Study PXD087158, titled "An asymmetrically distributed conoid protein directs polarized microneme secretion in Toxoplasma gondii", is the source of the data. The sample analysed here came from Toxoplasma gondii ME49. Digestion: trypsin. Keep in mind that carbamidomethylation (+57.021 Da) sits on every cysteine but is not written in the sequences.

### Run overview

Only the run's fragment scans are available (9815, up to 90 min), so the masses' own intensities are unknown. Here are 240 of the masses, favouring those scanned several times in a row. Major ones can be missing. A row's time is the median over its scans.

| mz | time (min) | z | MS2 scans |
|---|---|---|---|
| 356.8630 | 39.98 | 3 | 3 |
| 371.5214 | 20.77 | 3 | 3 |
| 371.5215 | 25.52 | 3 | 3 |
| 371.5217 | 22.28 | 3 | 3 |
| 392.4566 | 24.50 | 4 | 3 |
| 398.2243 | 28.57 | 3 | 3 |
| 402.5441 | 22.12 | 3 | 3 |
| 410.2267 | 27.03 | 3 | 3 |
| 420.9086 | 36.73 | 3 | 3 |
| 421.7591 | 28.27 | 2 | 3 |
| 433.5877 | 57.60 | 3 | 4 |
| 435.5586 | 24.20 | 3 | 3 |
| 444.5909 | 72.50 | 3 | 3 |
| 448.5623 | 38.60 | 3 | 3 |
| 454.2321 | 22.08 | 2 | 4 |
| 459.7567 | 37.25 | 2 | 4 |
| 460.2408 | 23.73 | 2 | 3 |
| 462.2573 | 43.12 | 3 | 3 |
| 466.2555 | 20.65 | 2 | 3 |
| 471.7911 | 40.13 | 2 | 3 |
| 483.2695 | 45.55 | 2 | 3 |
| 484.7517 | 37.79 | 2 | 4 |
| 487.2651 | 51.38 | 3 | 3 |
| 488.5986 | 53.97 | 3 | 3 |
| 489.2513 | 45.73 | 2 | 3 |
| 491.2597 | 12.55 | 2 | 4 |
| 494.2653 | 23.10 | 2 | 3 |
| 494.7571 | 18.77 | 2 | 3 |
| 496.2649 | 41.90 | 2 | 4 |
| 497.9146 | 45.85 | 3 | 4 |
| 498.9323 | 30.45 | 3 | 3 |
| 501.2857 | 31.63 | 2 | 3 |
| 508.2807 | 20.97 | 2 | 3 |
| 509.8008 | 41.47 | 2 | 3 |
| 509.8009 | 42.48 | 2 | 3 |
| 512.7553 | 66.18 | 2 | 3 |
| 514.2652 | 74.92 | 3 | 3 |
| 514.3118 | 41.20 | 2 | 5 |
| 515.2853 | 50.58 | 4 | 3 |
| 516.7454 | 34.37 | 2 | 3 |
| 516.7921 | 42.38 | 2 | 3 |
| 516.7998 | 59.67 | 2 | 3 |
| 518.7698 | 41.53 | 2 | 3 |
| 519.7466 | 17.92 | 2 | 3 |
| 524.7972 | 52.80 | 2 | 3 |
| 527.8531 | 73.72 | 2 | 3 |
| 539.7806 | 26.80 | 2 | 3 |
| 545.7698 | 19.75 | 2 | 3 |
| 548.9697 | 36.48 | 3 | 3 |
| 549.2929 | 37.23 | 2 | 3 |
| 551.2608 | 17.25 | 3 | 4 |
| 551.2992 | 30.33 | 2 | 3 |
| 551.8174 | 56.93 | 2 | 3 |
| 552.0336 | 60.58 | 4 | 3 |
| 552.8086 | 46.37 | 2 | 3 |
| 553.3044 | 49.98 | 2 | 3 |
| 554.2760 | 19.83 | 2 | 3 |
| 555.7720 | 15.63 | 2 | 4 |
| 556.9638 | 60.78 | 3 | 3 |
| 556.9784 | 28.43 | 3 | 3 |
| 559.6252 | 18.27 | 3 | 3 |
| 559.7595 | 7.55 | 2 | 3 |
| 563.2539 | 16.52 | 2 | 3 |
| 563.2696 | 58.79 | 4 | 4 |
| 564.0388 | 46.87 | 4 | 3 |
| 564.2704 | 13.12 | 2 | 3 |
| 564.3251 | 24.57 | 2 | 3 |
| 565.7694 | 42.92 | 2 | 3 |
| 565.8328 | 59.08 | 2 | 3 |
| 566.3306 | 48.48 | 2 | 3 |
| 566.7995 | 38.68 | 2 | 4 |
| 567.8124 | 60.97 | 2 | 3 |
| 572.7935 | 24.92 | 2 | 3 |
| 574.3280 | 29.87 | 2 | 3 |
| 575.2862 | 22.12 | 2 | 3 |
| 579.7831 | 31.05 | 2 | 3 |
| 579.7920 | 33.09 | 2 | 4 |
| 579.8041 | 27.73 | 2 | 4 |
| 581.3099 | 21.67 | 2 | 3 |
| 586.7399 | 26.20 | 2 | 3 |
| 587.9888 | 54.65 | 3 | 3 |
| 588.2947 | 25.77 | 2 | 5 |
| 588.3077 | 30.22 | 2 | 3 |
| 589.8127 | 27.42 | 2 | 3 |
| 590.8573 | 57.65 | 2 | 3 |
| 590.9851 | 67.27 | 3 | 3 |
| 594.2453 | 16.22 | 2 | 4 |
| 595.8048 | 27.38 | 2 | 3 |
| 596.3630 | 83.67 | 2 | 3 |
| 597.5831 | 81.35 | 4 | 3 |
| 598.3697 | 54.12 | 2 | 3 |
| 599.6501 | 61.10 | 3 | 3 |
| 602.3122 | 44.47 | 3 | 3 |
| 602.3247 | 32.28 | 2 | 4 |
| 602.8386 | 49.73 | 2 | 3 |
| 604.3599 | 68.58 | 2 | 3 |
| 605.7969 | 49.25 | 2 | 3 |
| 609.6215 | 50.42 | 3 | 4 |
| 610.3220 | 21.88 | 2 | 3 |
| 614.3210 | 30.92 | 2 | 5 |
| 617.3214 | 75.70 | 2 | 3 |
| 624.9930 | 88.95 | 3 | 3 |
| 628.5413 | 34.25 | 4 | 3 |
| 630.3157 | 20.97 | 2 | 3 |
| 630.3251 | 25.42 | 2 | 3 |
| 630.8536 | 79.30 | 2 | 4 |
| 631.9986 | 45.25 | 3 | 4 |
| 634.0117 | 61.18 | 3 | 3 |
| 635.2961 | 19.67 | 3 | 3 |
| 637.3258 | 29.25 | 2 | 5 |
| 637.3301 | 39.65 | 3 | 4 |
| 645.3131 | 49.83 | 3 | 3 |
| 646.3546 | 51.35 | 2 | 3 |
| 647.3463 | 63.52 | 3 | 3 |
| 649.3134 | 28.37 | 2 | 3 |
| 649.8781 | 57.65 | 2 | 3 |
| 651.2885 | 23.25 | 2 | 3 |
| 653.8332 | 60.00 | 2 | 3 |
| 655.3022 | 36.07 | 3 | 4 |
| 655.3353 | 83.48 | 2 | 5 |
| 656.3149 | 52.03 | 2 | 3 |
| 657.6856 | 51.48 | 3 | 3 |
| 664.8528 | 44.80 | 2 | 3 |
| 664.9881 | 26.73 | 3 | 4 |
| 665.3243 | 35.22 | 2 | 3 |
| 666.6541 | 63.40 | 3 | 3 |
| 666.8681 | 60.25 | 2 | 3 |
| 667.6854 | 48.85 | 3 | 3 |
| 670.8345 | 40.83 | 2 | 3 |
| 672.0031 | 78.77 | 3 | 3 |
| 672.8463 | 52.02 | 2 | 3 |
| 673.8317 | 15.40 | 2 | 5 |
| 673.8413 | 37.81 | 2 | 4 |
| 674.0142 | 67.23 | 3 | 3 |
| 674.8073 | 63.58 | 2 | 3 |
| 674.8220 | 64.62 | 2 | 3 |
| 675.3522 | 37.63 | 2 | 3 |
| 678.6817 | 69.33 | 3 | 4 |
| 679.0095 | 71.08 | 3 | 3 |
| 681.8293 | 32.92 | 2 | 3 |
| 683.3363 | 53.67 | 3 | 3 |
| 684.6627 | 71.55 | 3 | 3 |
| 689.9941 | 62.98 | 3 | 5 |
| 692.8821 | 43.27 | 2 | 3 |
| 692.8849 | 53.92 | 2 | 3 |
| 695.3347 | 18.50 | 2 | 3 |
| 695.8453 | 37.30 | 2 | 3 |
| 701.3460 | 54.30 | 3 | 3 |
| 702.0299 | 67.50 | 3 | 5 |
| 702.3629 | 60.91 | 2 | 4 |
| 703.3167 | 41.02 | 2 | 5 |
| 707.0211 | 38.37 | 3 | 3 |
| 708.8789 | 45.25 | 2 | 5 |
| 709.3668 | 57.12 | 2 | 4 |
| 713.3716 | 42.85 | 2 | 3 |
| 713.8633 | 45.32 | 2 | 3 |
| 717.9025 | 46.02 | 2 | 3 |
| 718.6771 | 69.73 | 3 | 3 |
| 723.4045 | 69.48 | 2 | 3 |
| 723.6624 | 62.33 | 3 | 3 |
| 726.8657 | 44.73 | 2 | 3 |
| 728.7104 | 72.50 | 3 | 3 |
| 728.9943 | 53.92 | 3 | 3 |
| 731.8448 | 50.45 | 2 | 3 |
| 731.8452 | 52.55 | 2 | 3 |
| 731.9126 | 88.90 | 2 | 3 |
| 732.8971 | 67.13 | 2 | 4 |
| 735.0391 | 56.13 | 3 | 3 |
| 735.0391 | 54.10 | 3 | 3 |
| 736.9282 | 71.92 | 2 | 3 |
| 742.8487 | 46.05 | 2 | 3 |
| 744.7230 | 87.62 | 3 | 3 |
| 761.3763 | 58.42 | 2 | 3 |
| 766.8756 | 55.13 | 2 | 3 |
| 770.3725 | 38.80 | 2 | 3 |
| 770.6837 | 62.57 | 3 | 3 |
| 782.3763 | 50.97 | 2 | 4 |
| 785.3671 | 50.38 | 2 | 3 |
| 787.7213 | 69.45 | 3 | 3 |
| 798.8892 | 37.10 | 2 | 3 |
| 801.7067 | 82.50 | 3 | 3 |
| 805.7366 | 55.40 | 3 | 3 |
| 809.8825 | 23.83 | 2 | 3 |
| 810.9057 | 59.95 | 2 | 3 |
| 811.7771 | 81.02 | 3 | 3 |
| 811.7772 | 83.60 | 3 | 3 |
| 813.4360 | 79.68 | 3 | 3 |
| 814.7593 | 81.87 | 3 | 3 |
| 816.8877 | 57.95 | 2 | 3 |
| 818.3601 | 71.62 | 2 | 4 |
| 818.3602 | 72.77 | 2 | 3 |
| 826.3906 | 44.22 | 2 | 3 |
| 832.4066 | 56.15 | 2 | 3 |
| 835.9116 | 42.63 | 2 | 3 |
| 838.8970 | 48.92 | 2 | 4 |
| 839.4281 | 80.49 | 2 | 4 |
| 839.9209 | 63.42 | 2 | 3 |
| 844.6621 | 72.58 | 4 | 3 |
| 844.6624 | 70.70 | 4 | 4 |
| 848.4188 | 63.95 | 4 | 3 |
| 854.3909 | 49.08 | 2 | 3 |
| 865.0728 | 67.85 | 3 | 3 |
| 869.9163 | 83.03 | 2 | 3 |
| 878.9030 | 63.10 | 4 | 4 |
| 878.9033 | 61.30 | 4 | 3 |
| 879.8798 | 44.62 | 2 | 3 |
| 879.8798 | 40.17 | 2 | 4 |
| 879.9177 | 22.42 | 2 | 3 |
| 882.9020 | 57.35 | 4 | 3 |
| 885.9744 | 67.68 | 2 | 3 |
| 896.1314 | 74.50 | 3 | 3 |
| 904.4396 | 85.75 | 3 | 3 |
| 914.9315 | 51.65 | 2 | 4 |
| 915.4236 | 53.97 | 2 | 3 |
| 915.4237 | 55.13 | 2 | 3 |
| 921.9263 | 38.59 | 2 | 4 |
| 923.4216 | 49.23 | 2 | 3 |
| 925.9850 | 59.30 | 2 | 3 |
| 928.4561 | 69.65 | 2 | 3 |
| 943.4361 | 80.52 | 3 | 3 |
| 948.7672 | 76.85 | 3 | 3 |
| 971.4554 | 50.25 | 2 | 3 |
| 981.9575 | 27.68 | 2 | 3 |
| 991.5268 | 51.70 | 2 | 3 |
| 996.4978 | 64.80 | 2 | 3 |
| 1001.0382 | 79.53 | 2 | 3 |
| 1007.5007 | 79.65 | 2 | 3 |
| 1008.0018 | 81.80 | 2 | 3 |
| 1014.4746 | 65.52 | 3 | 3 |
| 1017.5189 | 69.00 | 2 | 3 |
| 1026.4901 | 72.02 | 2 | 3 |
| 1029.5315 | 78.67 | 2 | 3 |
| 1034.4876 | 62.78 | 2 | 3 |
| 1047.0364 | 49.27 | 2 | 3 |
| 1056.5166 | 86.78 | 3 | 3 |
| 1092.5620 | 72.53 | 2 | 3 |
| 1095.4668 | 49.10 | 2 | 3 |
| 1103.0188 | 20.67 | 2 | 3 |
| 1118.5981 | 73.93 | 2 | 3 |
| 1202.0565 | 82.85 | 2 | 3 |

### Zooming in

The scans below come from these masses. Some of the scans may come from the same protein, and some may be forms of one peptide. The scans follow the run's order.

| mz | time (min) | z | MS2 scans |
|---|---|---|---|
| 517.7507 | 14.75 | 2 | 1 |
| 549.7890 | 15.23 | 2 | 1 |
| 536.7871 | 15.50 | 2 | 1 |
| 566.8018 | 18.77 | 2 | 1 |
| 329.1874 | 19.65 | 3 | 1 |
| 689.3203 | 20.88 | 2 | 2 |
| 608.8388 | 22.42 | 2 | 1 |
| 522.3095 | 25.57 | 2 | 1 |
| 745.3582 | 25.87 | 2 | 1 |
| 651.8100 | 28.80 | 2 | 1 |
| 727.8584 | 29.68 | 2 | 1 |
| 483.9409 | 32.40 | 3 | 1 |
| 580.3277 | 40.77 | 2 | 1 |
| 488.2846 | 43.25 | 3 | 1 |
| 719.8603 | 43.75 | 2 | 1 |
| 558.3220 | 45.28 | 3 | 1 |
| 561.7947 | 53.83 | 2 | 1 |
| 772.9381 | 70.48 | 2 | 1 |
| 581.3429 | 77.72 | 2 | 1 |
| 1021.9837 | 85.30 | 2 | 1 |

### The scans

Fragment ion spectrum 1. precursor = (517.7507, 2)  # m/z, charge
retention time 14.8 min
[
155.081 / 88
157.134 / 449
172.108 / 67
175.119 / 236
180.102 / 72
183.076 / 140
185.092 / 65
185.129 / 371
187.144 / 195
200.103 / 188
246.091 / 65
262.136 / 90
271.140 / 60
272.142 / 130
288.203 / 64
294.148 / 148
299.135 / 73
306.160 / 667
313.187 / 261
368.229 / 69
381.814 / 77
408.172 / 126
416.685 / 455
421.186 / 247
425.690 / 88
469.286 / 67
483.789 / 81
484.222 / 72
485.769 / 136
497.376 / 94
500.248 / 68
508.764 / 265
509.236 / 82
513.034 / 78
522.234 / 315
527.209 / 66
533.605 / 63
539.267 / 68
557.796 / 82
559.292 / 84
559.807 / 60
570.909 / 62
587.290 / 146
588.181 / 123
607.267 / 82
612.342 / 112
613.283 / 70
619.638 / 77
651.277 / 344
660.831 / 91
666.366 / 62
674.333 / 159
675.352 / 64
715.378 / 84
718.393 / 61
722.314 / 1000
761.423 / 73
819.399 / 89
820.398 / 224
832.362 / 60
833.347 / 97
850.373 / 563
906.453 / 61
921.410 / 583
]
Best match: LAQAETDMR [near certain, 99%]
Protein: Uncharacterized protein (TGME49_220520, S8F5N7)
Identified fragments:
157.134  a2+
172.108  int(AQ-CO)
175.119  y1+
185.129  b2+
200.103  int(AQ)
271.140  int(AQA)
306.160  y2+
313.187  b3+
416.685  y7-H2O++
421.186  y3+
425.690  y7++
509.236  p-NH3++
522.234  y4+
651.277  y5+
722.314  y6+
832.362  y7-H2O+
833.347  y7-NH3+
850.373  y7+
921.410  y8+

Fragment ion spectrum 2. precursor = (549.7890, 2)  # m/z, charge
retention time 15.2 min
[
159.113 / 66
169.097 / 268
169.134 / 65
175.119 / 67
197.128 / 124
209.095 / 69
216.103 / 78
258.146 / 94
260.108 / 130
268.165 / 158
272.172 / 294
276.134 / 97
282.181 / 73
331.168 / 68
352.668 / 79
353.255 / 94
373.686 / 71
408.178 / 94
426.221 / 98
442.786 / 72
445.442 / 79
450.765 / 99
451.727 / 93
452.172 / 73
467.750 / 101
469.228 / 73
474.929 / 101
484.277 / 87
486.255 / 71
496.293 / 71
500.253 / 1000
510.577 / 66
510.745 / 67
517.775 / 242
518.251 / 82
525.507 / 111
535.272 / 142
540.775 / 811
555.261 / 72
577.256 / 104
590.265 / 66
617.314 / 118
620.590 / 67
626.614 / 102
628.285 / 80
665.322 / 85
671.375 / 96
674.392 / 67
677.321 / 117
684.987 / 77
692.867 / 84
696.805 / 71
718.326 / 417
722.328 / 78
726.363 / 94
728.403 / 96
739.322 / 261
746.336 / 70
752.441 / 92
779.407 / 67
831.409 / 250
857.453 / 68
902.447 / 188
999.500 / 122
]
Best match: VPAIYEHGGR [near certain, 99%]
Protein: Uncharacterized protein (TGME49_220520, S8F5N7)
Identified fragments:
169.097  int(PA)
169.134  a2+
175.119  y1+
197.128  b2+
268.165  b3+
282.181  int(PAI)
426.221  y4+
451.727  y8++
500.253  y9++
555.261  y5+
718.326  y6+
831.409  y7+
902.447  y8+
999.500  y9+

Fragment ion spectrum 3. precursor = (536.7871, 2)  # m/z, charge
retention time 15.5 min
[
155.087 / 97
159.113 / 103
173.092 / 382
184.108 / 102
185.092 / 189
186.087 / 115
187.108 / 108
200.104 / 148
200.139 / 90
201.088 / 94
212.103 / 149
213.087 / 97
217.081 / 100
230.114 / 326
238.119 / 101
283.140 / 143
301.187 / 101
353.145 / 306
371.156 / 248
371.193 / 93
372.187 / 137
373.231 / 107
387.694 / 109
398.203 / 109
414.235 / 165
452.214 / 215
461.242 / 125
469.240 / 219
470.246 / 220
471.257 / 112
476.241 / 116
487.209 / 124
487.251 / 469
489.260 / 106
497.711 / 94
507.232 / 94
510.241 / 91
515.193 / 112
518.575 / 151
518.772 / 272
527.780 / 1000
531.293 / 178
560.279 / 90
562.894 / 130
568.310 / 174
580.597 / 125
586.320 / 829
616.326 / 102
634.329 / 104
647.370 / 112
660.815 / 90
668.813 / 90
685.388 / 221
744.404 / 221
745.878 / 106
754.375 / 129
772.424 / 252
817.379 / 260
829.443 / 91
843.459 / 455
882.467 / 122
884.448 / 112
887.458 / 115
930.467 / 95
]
Best match: QTASVVGEKGP [near certain, 99%]
Protein: Uncharacterized protein (TGME49_220520, S8F5N7)
Identified fragments:
159.113  int(SV-CO)
173.092  y2+
187.108  int(SV)
212.103  b2-H2O+
213.087  b2-NH3+
230.114  b2+
283.140  b3-H2O+
301.187  y3+
371.156  b4-NH3+
372.187  int(GEKG)
414.235  int(VGEK)
469.240  b5-H2O+
470.246  b10-H2O++
487.251  b5+
527.780  p-H2O++
568.310  b6-H2O+
586.320  b6+
685.388  y7+
754.375  b8-H2O+
772.424  y8+
843.459  y9+
882.467  b9-H2O+

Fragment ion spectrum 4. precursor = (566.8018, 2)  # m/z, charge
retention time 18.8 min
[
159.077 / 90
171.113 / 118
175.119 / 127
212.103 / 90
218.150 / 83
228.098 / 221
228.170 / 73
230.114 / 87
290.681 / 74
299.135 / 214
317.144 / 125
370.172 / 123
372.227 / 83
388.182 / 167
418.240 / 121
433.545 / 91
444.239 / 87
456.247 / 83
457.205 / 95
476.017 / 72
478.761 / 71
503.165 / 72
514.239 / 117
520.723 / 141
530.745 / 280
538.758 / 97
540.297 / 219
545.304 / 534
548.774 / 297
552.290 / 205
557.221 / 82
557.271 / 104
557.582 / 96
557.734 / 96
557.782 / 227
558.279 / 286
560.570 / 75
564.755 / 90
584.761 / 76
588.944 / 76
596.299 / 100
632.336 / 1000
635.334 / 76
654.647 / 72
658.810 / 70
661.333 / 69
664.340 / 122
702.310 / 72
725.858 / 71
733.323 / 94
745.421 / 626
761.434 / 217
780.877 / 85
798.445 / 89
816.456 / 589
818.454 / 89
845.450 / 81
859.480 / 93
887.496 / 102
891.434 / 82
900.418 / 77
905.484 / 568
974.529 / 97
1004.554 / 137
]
Best match: ASSAALSPSVSR [near certain, 99%]
Protein: Cleavage and polyadenylation specificity factor subunit 2 (TGME49_219440, S8FZG0)
Identified fragments:
159.077  b2+
175.119  y1+
212.103  int(SAA-H2O)
228.098  b3-H2O+
230.114  int(SAA)
299.135  b4-H2O+
317.144  b4+
370.172  b5-H2O+
388.182  b5+
478.761  y10-H2O++
545.304  y5+
632.336  y6+
745.421  y7+
798.445  y8-H2O+
816.456  y8+
887.496  y9+
974.529  y10+

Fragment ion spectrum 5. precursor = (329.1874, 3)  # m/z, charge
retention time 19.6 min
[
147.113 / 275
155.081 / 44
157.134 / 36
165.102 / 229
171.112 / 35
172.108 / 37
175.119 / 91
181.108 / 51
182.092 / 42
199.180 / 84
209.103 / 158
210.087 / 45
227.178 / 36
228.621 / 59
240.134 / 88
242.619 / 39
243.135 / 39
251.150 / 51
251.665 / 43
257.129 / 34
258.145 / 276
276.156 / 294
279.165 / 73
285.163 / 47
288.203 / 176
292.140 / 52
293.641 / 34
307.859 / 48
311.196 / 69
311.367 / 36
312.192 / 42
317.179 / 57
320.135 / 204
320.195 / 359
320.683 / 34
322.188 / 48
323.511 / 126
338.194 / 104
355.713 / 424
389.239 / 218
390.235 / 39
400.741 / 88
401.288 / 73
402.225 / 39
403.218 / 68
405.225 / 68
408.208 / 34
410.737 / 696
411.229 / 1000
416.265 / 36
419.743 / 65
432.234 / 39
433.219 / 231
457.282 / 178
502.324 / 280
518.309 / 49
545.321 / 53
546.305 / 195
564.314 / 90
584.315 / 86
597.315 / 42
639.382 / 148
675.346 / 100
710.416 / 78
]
Best match: FQAHLIEK [near certain, 99%]
Protein: Uncharacterized protein (TGME49_220520, S8F5N7)
Identified fragments:
147.113  y1+
181.108  int(AH-CO)
209.103  int(AH)
242.619  b4++
243.135  int(IE)
251.150  int(HL)
251.665  y4++
258.145  y2-H2O+
276.156  y2+
320.195  y5++
322.188  int(AHL)
323.511  p-NH3+++
355.713  y6++
389.239  y3+
410.737  y7-H2O++
411.229  y7-NH3++
419.743  y7++
502.324  y4+
597.315  b5+
639.382  y5+
710.416  y6+

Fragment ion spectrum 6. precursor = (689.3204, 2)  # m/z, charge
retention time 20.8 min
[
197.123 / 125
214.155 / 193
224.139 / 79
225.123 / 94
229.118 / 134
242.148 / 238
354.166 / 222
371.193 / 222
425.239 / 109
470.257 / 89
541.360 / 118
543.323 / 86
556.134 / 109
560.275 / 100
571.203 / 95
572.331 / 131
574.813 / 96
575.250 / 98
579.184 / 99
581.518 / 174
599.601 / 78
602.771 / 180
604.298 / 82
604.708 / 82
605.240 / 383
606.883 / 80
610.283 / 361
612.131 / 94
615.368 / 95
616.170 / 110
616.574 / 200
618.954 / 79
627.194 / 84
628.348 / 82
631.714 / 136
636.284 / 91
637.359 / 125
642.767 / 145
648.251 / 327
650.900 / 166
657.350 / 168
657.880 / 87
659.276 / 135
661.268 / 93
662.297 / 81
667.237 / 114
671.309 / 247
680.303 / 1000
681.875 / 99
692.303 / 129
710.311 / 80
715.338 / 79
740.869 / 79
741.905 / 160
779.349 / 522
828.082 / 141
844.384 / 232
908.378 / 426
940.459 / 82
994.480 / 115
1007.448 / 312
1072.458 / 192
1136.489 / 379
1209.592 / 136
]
Best match: QLEVESSPM[+15.9949]EGR [very likely, 90%]
Protein: Uncharacterized protein (TGME49_226570, A0A125YGY9)
Identified fragments:
214.155  a2+
224.139  b2-H2O+
225.123  b2-NH3+
242.148  b2+
354.166  b3-NH3+
371.193  b3+
470.257  b4+
692.303  y6+
715.338  y7-CH4SO+
844.384  y8-CH4SO+
908.378  y8+
1007.448  y9+
1136.489  y10+

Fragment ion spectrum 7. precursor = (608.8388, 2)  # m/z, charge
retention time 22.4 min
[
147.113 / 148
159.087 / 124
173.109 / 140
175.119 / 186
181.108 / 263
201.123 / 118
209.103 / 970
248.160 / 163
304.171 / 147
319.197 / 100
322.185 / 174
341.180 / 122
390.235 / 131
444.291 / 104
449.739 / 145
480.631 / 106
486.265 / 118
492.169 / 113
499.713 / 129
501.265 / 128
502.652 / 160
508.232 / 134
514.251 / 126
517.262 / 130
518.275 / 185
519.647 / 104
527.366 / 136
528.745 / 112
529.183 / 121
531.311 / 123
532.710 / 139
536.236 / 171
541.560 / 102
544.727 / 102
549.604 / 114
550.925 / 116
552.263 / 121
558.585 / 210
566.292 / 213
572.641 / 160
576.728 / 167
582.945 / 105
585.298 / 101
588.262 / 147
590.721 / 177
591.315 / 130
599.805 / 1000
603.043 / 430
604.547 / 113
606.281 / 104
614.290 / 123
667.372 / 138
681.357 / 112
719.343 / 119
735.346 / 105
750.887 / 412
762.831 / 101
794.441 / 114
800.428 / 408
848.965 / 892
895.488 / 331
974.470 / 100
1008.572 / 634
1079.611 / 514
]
Best match: HALTIYQAATK [near certain, 99%]
Protein: XPA binding protein 2 family protein (TGME49_305240, A0A125YX83)
Identified fragments:
147.113  y1+
181.108  a2+
209.103  b2+
248.160  y2+
319.197  y3+
322.185  b3+
341.180  y6++
390.235  y4+
449.739  b8++
501.265  y5-NH3+
681.357  y6+
794.441  y7+
895.488  y8+
1008.572  y9+
1079.611  y10+

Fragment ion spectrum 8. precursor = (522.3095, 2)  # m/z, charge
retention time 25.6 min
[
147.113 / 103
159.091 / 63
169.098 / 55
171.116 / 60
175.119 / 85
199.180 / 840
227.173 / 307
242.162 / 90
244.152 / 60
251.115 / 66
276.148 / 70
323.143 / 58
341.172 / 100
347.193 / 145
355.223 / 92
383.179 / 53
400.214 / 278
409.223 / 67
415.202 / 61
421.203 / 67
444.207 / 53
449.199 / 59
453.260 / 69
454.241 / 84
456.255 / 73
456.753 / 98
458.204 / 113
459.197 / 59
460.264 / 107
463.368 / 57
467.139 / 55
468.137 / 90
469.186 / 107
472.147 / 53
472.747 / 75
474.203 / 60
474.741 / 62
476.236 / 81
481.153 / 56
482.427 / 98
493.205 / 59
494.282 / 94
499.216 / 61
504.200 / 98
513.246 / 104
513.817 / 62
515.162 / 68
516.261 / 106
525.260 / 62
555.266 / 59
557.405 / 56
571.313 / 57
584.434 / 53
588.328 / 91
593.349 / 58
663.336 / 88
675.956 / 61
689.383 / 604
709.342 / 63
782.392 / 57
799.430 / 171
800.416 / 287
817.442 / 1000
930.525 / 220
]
Best match: LLQTQLAEK [near certain, 99%]
Protein: Uncharacterized protein (TGME49_220520, S8F5N7)
Identified fragments:
147.113  y1+
199.180  a2+
227.173  b2+
347.193  y3+
400.214  y7-H2O++
409.223  y7++
571.313  y5-NH3+
588.328  y5+
689.383  y6+
799.430  y7-H2O+
800.416  y7-NH3+
817.442  y7+
930.525  y8+

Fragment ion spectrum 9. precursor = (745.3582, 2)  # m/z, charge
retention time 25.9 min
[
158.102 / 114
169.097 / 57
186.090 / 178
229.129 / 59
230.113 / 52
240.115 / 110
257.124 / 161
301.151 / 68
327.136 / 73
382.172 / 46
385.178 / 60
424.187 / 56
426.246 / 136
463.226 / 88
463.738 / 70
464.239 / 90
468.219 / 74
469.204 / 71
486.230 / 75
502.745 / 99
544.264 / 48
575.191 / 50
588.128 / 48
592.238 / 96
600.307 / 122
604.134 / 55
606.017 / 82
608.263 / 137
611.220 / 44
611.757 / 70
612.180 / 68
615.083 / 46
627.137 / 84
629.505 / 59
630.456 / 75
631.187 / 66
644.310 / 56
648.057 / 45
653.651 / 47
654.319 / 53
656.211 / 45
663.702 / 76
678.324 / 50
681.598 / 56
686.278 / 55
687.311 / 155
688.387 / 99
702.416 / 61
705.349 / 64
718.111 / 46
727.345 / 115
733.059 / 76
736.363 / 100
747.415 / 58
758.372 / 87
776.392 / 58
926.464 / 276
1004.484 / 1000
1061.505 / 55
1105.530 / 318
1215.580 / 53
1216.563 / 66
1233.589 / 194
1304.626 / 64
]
Best match: NAAQTPMAIEGGSSR [near certain, 99%]
Protein: Heat shock protein HSP28 (HSP28, S8F5A4)
Identified fragments:
186.090  b2+
229.129  a3+
230.113  int(QT)
257.124  b3+
301.151  int(AQT)
463.226  y5+
468.219  b5-H2O+
469.204  b5-NH3+
486.230  b5+
502.745  y10++
544.264  y11-H2O++
644.310  y13-NH3++
705.349  y7+
758.372  y8-H2O+
776.392  y8+
1004.484  y10+
1105.530  y11+
1215.580  y12-H2O+
1216.563  y12-NH3+
1233.589  y12+
1304.626  y13+

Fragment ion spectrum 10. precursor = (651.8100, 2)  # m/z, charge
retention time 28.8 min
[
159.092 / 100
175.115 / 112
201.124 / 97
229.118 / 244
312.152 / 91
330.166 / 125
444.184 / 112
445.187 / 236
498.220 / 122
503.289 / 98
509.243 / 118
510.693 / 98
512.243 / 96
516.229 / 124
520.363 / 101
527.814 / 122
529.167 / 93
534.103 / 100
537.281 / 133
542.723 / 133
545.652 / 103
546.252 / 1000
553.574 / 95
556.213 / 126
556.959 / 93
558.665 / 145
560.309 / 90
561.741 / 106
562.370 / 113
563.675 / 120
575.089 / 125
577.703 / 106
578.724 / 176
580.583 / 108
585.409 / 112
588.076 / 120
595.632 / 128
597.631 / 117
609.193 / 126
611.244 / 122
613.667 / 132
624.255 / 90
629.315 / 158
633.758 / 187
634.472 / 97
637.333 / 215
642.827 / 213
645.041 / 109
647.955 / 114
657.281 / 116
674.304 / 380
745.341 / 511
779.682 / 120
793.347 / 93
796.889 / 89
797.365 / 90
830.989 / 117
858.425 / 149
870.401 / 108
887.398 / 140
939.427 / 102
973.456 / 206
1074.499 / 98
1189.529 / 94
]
Best match: LDTDLAQPCGGR [near certain, 99%]
Protein: Uncharacterized protein (TGME49_220520, S8F5N7)
Identified fragments:
201.124  a2+
229.118  b2+
312.152  b3-H2O+
330.166  b3+
629.315  b6+
657.281  y6-NH3+
674.304  y6+
745.341  y7+
858.425  y8+
973.456  y9+
1074.499  y10+
1189.529  y11+

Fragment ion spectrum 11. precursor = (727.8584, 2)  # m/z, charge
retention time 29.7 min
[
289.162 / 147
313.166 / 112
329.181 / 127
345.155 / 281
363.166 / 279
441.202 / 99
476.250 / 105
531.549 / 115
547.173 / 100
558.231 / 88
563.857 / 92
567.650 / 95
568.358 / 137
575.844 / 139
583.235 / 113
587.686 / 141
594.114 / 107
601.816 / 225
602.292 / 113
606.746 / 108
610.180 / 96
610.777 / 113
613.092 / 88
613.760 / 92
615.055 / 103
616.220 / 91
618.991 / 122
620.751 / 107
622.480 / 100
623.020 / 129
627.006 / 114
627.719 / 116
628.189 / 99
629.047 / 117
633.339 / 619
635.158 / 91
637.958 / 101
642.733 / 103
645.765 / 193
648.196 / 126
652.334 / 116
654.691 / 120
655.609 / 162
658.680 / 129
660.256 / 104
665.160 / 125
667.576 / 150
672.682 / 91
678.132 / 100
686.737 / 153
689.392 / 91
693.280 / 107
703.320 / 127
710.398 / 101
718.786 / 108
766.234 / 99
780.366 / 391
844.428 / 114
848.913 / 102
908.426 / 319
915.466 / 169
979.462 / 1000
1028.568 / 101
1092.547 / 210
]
Best match: FSQLAQM[+15.9949]SGSLGGR [very likely, 90%]
Protein: Uncharacterized protein (TGME49_220520, S8F5N7)
Identified fragments:
289.162  y3+
329.181  int(SQL)
345.155  b3-H2O+
363.166  b3+
476.250  b4+
602.292  y12-NH3++
780.366  y8+
844.428  y9-CH4SO+
908.426  y9+
915.466  y10-CH4SO+
979.462  y10+
1092.547  y11+

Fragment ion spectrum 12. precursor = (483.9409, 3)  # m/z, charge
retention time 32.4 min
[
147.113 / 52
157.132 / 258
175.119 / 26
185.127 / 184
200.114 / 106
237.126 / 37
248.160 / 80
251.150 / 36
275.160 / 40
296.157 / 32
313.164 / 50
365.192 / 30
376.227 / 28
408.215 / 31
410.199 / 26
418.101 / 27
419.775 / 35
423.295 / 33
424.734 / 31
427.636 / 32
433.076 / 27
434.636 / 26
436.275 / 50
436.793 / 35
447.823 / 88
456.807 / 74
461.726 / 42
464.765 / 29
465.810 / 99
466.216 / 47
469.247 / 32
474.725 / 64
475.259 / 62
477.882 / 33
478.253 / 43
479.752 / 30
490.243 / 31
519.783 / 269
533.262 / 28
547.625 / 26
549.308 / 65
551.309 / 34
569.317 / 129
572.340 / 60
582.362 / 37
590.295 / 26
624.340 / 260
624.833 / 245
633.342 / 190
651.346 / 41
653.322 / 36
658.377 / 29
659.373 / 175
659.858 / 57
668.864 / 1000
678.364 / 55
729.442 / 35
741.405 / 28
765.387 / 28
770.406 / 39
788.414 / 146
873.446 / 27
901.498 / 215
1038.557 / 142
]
Best match: LAQVHLESPVQTK [near certain, 99%]
Protein: Uncharacterized protein (TGME49_220520, S8F5N7)
Identified fragments:
147.113  y1+
157.132  a2+
185.127  b2+
248.160  y2+
251.150  int(HL)
275.160  b5++
296.157  b3-NH3+
365.192  int(QVH)
479.752  b9-NH3++
519.783  y9++
549.308  b5+
569.317  y10++
572.340  y5+
624.340  y11-H2O++
624.833  y11-NH3++
633.342  y11++
659.373  y6+
659.858  y12-H2O++
668.864  y12++
770.406  y7-H2O+
788.414  y7+
901.498  y8+
1038.557  y9+

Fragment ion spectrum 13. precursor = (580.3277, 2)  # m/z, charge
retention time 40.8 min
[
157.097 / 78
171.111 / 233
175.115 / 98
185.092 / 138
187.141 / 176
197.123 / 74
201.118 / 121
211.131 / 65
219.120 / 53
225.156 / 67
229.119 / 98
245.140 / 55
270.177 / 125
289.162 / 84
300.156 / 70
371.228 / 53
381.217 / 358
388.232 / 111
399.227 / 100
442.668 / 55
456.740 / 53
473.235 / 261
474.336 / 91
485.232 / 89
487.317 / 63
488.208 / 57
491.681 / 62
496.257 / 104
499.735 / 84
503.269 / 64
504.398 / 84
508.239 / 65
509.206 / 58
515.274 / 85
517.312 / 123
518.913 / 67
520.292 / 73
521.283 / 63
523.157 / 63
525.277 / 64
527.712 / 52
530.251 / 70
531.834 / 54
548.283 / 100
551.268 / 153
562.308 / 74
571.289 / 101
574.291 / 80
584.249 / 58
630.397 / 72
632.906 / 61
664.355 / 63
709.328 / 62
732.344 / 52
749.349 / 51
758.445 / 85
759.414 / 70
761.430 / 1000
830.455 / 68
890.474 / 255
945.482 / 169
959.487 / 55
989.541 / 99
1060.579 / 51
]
Best match: VAVEPLYVGGR [near certain, 99%]
Protein: Cleavage and polyadenylation specificity factor subunit 2 (TGME49_219440, S8FZG0)
Identified fragments:
171.111  b2+
270.177  b3+
289.162  y3+
300.156  int(AVE)
371.228  a4+
381.217  y7++
388.232  y4+
399.227  b4+
761.430  y7+
890.474  y8+
989.541  y9+
1060.579  y10+

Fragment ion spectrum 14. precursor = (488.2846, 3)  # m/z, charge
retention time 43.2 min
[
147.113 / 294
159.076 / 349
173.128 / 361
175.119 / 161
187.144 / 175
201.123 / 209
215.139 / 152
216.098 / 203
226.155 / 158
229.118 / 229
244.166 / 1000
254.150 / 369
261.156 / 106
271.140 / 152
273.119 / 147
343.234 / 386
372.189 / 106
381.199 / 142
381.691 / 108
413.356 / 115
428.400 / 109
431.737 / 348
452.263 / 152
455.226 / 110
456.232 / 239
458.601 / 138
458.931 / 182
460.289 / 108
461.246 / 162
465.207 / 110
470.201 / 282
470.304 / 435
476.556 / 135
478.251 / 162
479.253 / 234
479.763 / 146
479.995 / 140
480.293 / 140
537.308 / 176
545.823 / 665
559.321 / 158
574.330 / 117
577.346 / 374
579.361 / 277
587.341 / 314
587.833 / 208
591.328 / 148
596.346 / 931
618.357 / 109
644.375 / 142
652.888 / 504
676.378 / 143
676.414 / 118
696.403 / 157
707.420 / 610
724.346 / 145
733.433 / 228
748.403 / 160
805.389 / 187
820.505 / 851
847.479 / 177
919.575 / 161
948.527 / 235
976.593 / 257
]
Best match: ASLTNGVLQVHVPK [near certain, 99%]
Protein: Heat shock protein HSP28 (HSP28, S8F5A4)
Identified fragments:
147.113  y1+
159.076  b2+
173.128  int(SL-CO)
187.144  int(LT-CO)
201.123  int(SL)
215.139  int(LT)
216.098  int(TN)
226.155  y2-H2O+
244.166  y2+
254.150  b3-H2O+
271.140  int(NGV)
273.119  int(TNG)
343.234  y3+
372.189  int(TNGV)
460.289  y8++
480.293  y4+
537.308  y10-NH3++
545.823  y10++
579.361  y5+
587.341  y11-H2O++
587.833  y11-NH3++
596.346  y11++
644.375  y12-NH3++
652.888  y12++
696.403  y13++
707.420  y6+
820.505  y7+
919.575  y8+
976.593  y9+

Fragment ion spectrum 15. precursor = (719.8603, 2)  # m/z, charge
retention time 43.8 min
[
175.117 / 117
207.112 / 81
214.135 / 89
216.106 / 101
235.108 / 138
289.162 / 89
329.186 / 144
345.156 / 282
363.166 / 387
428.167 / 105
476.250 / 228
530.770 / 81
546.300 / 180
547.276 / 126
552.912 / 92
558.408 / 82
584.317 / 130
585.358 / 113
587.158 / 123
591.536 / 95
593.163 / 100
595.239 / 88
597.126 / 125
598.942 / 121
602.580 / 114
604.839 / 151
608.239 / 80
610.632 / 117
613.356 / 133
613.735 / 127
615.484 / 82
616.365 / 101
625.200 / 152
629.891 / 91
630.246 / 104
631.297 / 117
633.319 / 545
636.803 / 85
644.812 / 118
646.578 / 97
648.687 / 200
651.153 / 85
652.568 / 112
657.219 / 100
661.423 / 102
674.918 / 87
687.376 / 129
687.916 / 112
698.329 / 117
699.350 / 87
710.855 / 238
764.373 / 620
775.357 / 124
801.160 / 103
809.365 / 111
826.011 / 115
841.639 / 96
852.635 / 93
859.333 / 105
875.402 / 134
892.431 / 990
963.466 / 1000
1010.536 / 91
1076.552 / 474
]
Against scan 11, this peptide measures about 16.00 Da lighter. The peaks in common include scan 11's b3+, b4+ and y3+. Shifted by that mass: that scan's y8+ to 764.373, y9+ to 892.431, y10+ to 963.466, y11+ to 1076.552.
Best match: FSQLAQMSGSLGGR [near certain, 99%]
Protein: Uncharacterized protein (TGME49_220520, S8F5N7)
Identified fragments:
175.117  y1+
207.112  a2+
235.108  b2+
289.162  y3+
345.156  b3-H2O+
363.166  b3+
476.250  b4+
546.300  y6+
710.855  p-H2O++
764.373  y8+
875.402  b8-H2O+
892.431  y9+
963.466  y10+
1076.552  y11+

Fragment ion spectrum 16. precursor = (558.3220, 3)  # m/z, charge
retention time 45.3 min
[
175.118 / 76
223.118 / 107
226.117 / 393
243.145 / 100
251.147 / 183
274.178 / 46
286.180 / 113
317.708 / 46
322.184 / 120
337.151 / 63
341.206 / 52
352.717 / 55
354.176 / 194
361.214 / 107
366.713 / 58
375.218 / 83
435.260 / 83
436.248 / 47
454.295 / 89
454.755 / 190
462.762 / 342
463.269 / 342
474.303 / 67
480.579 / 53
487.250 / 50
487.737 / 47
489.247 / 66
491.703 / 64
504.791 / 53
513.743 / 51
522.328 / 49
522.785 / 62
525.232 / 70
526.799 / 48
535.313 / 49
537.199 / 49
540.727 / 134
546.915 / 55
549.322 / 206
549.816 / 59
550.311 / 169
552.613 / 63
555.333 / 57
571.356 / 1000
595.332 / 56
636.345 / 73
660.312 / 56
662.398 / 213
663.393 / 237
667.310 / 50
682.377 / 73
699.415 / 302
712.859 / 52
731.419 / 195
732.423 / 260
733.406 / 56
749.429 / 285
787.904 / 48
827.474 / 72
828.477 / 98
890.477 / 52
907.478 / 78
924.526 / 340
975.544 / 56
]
Best match: LHALNLSPQQPLSVR [near certain, 99%]
Protein: Uncharacterized protein (TGME49_220520, S8F5N7)
Identified fragments:
175.118  y1+
226.117  int(PQ)
251.147  b2+
286.180  y5++
322.184  b3+
341.206  y6-H2O++
354.176  int(PQQ)
361.214  y3+
375.218  b7++
462.762  y8++
474.303  y4+
549.322  b5+
571.356  y5+
662.398  b6+
682.377  y6-NH3+
699.415  y6+
731.419  b7-H2O+
749.429  b7+
827.474  y7+
828.477  b8-H2O+
924.526  y8+

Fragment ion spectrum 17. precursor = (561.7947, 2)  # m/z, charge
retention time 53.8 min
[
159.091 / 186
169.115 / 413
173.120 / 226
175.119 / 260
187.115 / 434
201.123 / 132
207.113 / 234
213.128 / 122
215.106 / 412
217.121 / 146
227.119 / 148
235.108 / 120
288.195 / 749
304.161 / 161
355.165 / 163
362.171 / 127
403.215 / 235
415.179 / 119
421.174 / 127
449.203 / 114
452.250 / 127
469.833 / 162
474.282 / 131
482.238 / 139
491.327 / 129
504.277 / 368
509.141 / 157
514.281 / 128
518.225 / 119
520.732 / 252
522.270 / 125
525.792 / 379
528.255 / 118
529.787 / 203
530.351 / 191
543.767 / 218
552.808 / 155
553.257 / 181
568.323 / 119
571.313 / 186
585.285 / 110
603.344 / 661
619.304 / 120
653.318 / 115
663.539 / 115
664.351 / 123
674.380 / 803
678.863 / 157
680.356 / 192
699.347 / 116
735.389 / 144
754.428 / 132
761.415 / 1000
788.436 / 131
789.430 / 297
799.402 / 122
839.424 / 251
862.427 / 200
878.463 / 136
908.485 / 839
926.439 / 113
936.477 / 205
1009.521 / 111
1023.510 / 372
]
Best match: VDFSAVTDLR [near certain, 99%]
Protein: Uncharacterized protein (TGME49_220520, S8F5N7)
Identified fragments:
175.119  y1+
362.171  b3+
421.174  int(DFSA)
449.203  b4+
504.277  y4+
603.344  y5+
619.304  b6+
674.380  y6+
761.415  y7+
908.485  y8+
1023.510  y9+

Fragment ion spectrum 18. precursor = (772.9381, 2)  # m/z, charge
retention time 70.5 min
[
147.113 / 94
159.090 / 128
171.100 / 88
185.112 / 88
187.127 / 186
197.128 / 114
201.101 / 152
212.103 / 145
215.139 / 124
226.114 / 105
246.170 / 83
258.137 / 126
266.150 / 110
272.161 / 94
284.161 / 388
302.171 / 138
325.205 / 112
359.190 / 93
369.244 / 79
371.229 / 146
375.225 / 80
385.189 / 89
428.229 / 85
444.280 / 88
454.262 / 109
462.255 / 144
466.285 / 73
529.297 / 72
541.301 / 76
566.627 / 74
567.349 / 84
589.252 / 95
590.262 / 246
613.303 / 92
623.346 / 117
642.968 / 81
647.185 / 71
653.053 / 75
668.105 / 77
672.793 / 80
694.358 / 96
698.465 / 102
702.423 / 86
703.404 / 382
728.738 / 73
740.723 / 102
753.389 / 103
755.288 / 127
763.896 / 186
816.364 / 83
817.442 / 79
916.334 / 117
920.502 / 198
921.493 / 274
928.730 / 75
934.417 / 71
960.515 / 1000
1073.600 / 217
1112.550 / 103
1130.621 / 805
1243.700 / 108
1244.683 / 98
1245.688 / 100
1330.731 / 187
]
Best match: LTSLGLWAIQSEVK [near certain, 99%]
Protein: Uncharacterized protein (TGME49_220520, S8F5N7)
Identified fragments:
147.113  y1+
159.090  W immonium
197.128  b2-H2O+
215.139  b2+
284.161  b3-H2O+
302.171  b3+
359.190  int(TSLG)
371.229  int(SLGL)
375.225  y3+
428.229  int(GLWA)
454.262  b5-H2O+
462.255  y4+
567.349  b6-H2O+
703.404  y6+
960.515  y8+
1073.600  y9+
1130.621  y10+
1243.700  y11+
1330.731  y12+

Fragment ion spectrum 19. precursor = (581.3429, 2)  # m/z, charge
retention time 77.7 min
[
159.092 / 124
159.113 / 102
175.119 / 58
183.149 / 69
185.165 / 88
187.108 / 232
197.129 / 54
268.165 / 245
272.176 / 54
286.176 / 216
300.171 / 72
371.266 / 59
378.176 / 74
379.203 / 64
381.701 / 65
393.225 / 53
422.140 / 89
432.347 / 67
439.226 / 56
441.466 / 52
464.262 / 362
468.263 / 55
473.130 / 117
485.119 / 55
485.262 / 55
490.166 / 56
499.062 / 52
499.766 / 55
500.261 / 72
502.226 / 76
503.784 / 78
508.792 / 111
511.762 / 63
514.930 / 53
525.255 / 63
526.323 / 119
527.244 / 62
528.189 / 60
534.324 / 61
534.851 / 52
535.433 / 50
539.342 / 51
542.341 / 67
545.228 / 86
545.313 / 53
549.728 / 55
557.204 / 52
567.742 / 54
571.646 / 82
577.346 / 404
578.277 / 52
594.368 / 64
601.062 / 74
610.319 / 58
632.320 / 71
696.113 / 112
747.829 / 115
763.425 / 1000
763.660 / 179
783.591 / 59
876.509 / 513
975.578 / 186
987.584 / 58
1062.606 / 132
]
Best match: VSVLWIAFAR [near certain, 99%]
Protein: XPA binding protein 2 family protein (TGME49_305240, A0A125YX83)
Identified fragments:
159.092  W immonium
159.113  a2+
175.119  y1+
187.108  b2+
268.165  b3-H2O+
272.176  int(LW-CO)
286.176  b3+
300.171  int(LW)
393.225  y3+
464.262  y4+
577.346  y5+
763.425  y6+
876.509  y7+
975.578  y8+
1062.606  y9+

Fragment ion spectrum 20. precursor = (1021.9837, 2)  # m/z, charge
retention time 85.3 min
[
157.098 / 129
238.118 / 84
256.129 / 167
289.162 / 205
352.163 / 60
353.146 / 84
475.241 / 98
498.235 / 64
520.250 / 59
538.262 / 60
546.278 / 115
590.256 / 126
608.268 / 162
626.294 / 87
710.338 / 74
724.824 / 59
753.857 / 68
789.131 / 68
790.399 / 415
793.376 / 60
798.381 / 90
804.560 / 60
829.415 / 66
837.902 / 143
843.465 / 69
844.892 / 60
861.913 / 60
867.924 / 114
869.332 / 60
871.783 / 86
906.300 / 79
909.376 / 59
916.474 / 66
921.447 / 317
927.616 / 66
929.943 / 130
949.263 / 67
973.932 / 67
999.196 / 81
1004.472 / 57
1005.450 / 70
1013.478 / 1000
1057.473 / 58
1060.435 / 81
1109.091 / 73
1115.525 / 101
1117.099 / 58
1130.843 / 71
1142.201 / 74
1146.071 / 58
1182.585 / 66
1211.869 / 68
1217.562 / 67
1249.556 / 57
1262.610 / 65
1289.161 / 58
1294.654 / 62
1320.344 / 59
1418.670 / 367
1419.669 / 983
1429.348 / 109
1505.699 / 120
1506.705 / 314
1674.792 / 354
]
Best match: QGPSPASPWDVMPFAWGGR [very likely, 90%]
Protein: Heat shock protein HSP28 (HSP28, S8F5A4)
Identified fragments:
238.118  int(SPA-H2O)
256.129  int(SPA)
289.162  y3+
352.163  b4-H2O+
353.146  b4-NH3+
475.241  y4+
498.235  int(PWDV)
520.250  b6-H2O+
538.262  b6+
546.278  y5+
608.268  b7-NH3+
790.399  y7+
921.447  y8+
1005.450  b10-H2O+
1418.670  y12+
1505.699  y13+

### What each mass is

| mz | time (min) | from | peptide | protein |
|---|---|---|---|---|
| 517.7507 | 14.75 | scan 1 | LAQAETDMR | Uncharacterized protein (S8F5N7) |
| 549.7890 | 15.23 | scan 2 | VPAIYEHGGR | Uncharacterized protein (S8F5N7) |
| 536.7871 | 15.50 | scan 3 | QTASVVGEKGP | Uncharacterized protein (S8F5N7) |
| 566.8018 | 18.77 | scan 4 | ASSAALSPSVSR | Cleavage and polyadenylation specificity factor subunit 2 (S8FZG0) |
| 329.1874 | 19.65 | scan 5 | FQAHLIEK | Uncharacterized protein (S8F5N7) |
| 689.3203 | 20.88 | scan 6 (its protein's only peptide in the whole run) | QLEVESSPM[+15.9949]EGR | Uncharacterized protein (A0A125YGY9) (rests on one peptide) |
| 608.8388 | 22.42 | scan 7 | HALTIYQAATK | XPA binding protein 2 family protein (A0A125YX83) |
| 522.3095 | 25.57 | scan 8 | LLQTQLAEK | Uncharacterized protein (S8F5N7) |
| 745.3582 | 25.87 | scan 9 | NAAQTPMAIEGGSSR | HSP28 |
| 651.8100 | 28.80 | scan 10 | LDTDLAQPCGGR | Uncharacterized protein (S8F5N7) |
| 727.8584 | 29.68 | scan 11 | FSQLAQM[+15.9949]SGSLGGR | Uncharacterized protein (S8F5N7) |
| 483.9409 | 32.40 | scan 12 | LAQVHLESPVQTK | Uncharacterized protein (S8F5N7) |
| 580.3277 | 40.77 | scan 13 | VAVEPLYVGGR | Cleavage and polyadenylation specificity factor subunit 2 (S8FZG0) |
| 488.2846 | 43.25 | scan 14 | ASLTNGVLQVHVPK | HSP28 |
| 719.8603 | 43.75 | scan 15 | FSQLAQMSGSLGGR | Uncharacterized protein (S8F5N7) |
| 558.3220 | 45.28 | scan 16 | LHALNLSPQQPLSVR | Uncharacterized protein (S8F5N7) |
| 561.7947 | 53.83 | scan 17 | VDFSAVTDLR | Uncharacterized protein (S8F5N7) |
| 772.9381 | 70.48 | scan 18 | LTSLGLWAIQSEVK | Uncharacterized protein (S8F5N7) |
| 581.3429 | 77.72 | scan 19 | VSVLWIAFAR | XPA binding protein 2 family protein (A0A125YX83) |
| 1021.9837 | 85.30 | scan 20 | QGPSPASPWDVMPFAWGGR | HSP28 |

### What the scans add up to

- Scans 1, 2, 3, 5, 8, 10, 11, 12, 15, 16, 17 and 18: 11 peptides of Uncharacterized protein (TGME49_220520, S8F5N7). These scans cover residues 1433-1447, 1527-1540, 1633-1655, 1784-1793, 1957-1964, 1979-1987, 1994-2002, 2035-2048, 2185-2196 and 2287-2297 of its 2297 residues.
- Scans 4 and 13: 2 peptides of Cleavage and polyadenylation specificity factor subunit 2 (TGME49_219440, S8FZG0). These scans cover residues 4-14 and 1378-1389 of its 1707 residues.
- Scans 7 and 19: 2 peptides of XPA binding protein 2 family protein (TGME49_305240, A0A125YX83). These scans cover residues 443-452 and 655-665 of its 966 residues.
- Scans 9, 14 and 20: 3 peptides of Heat shock protein HSP28 (HSP28, S8F5A4). These scans cover residues 110-124, 143-161 and 248-261 of its 276 residues.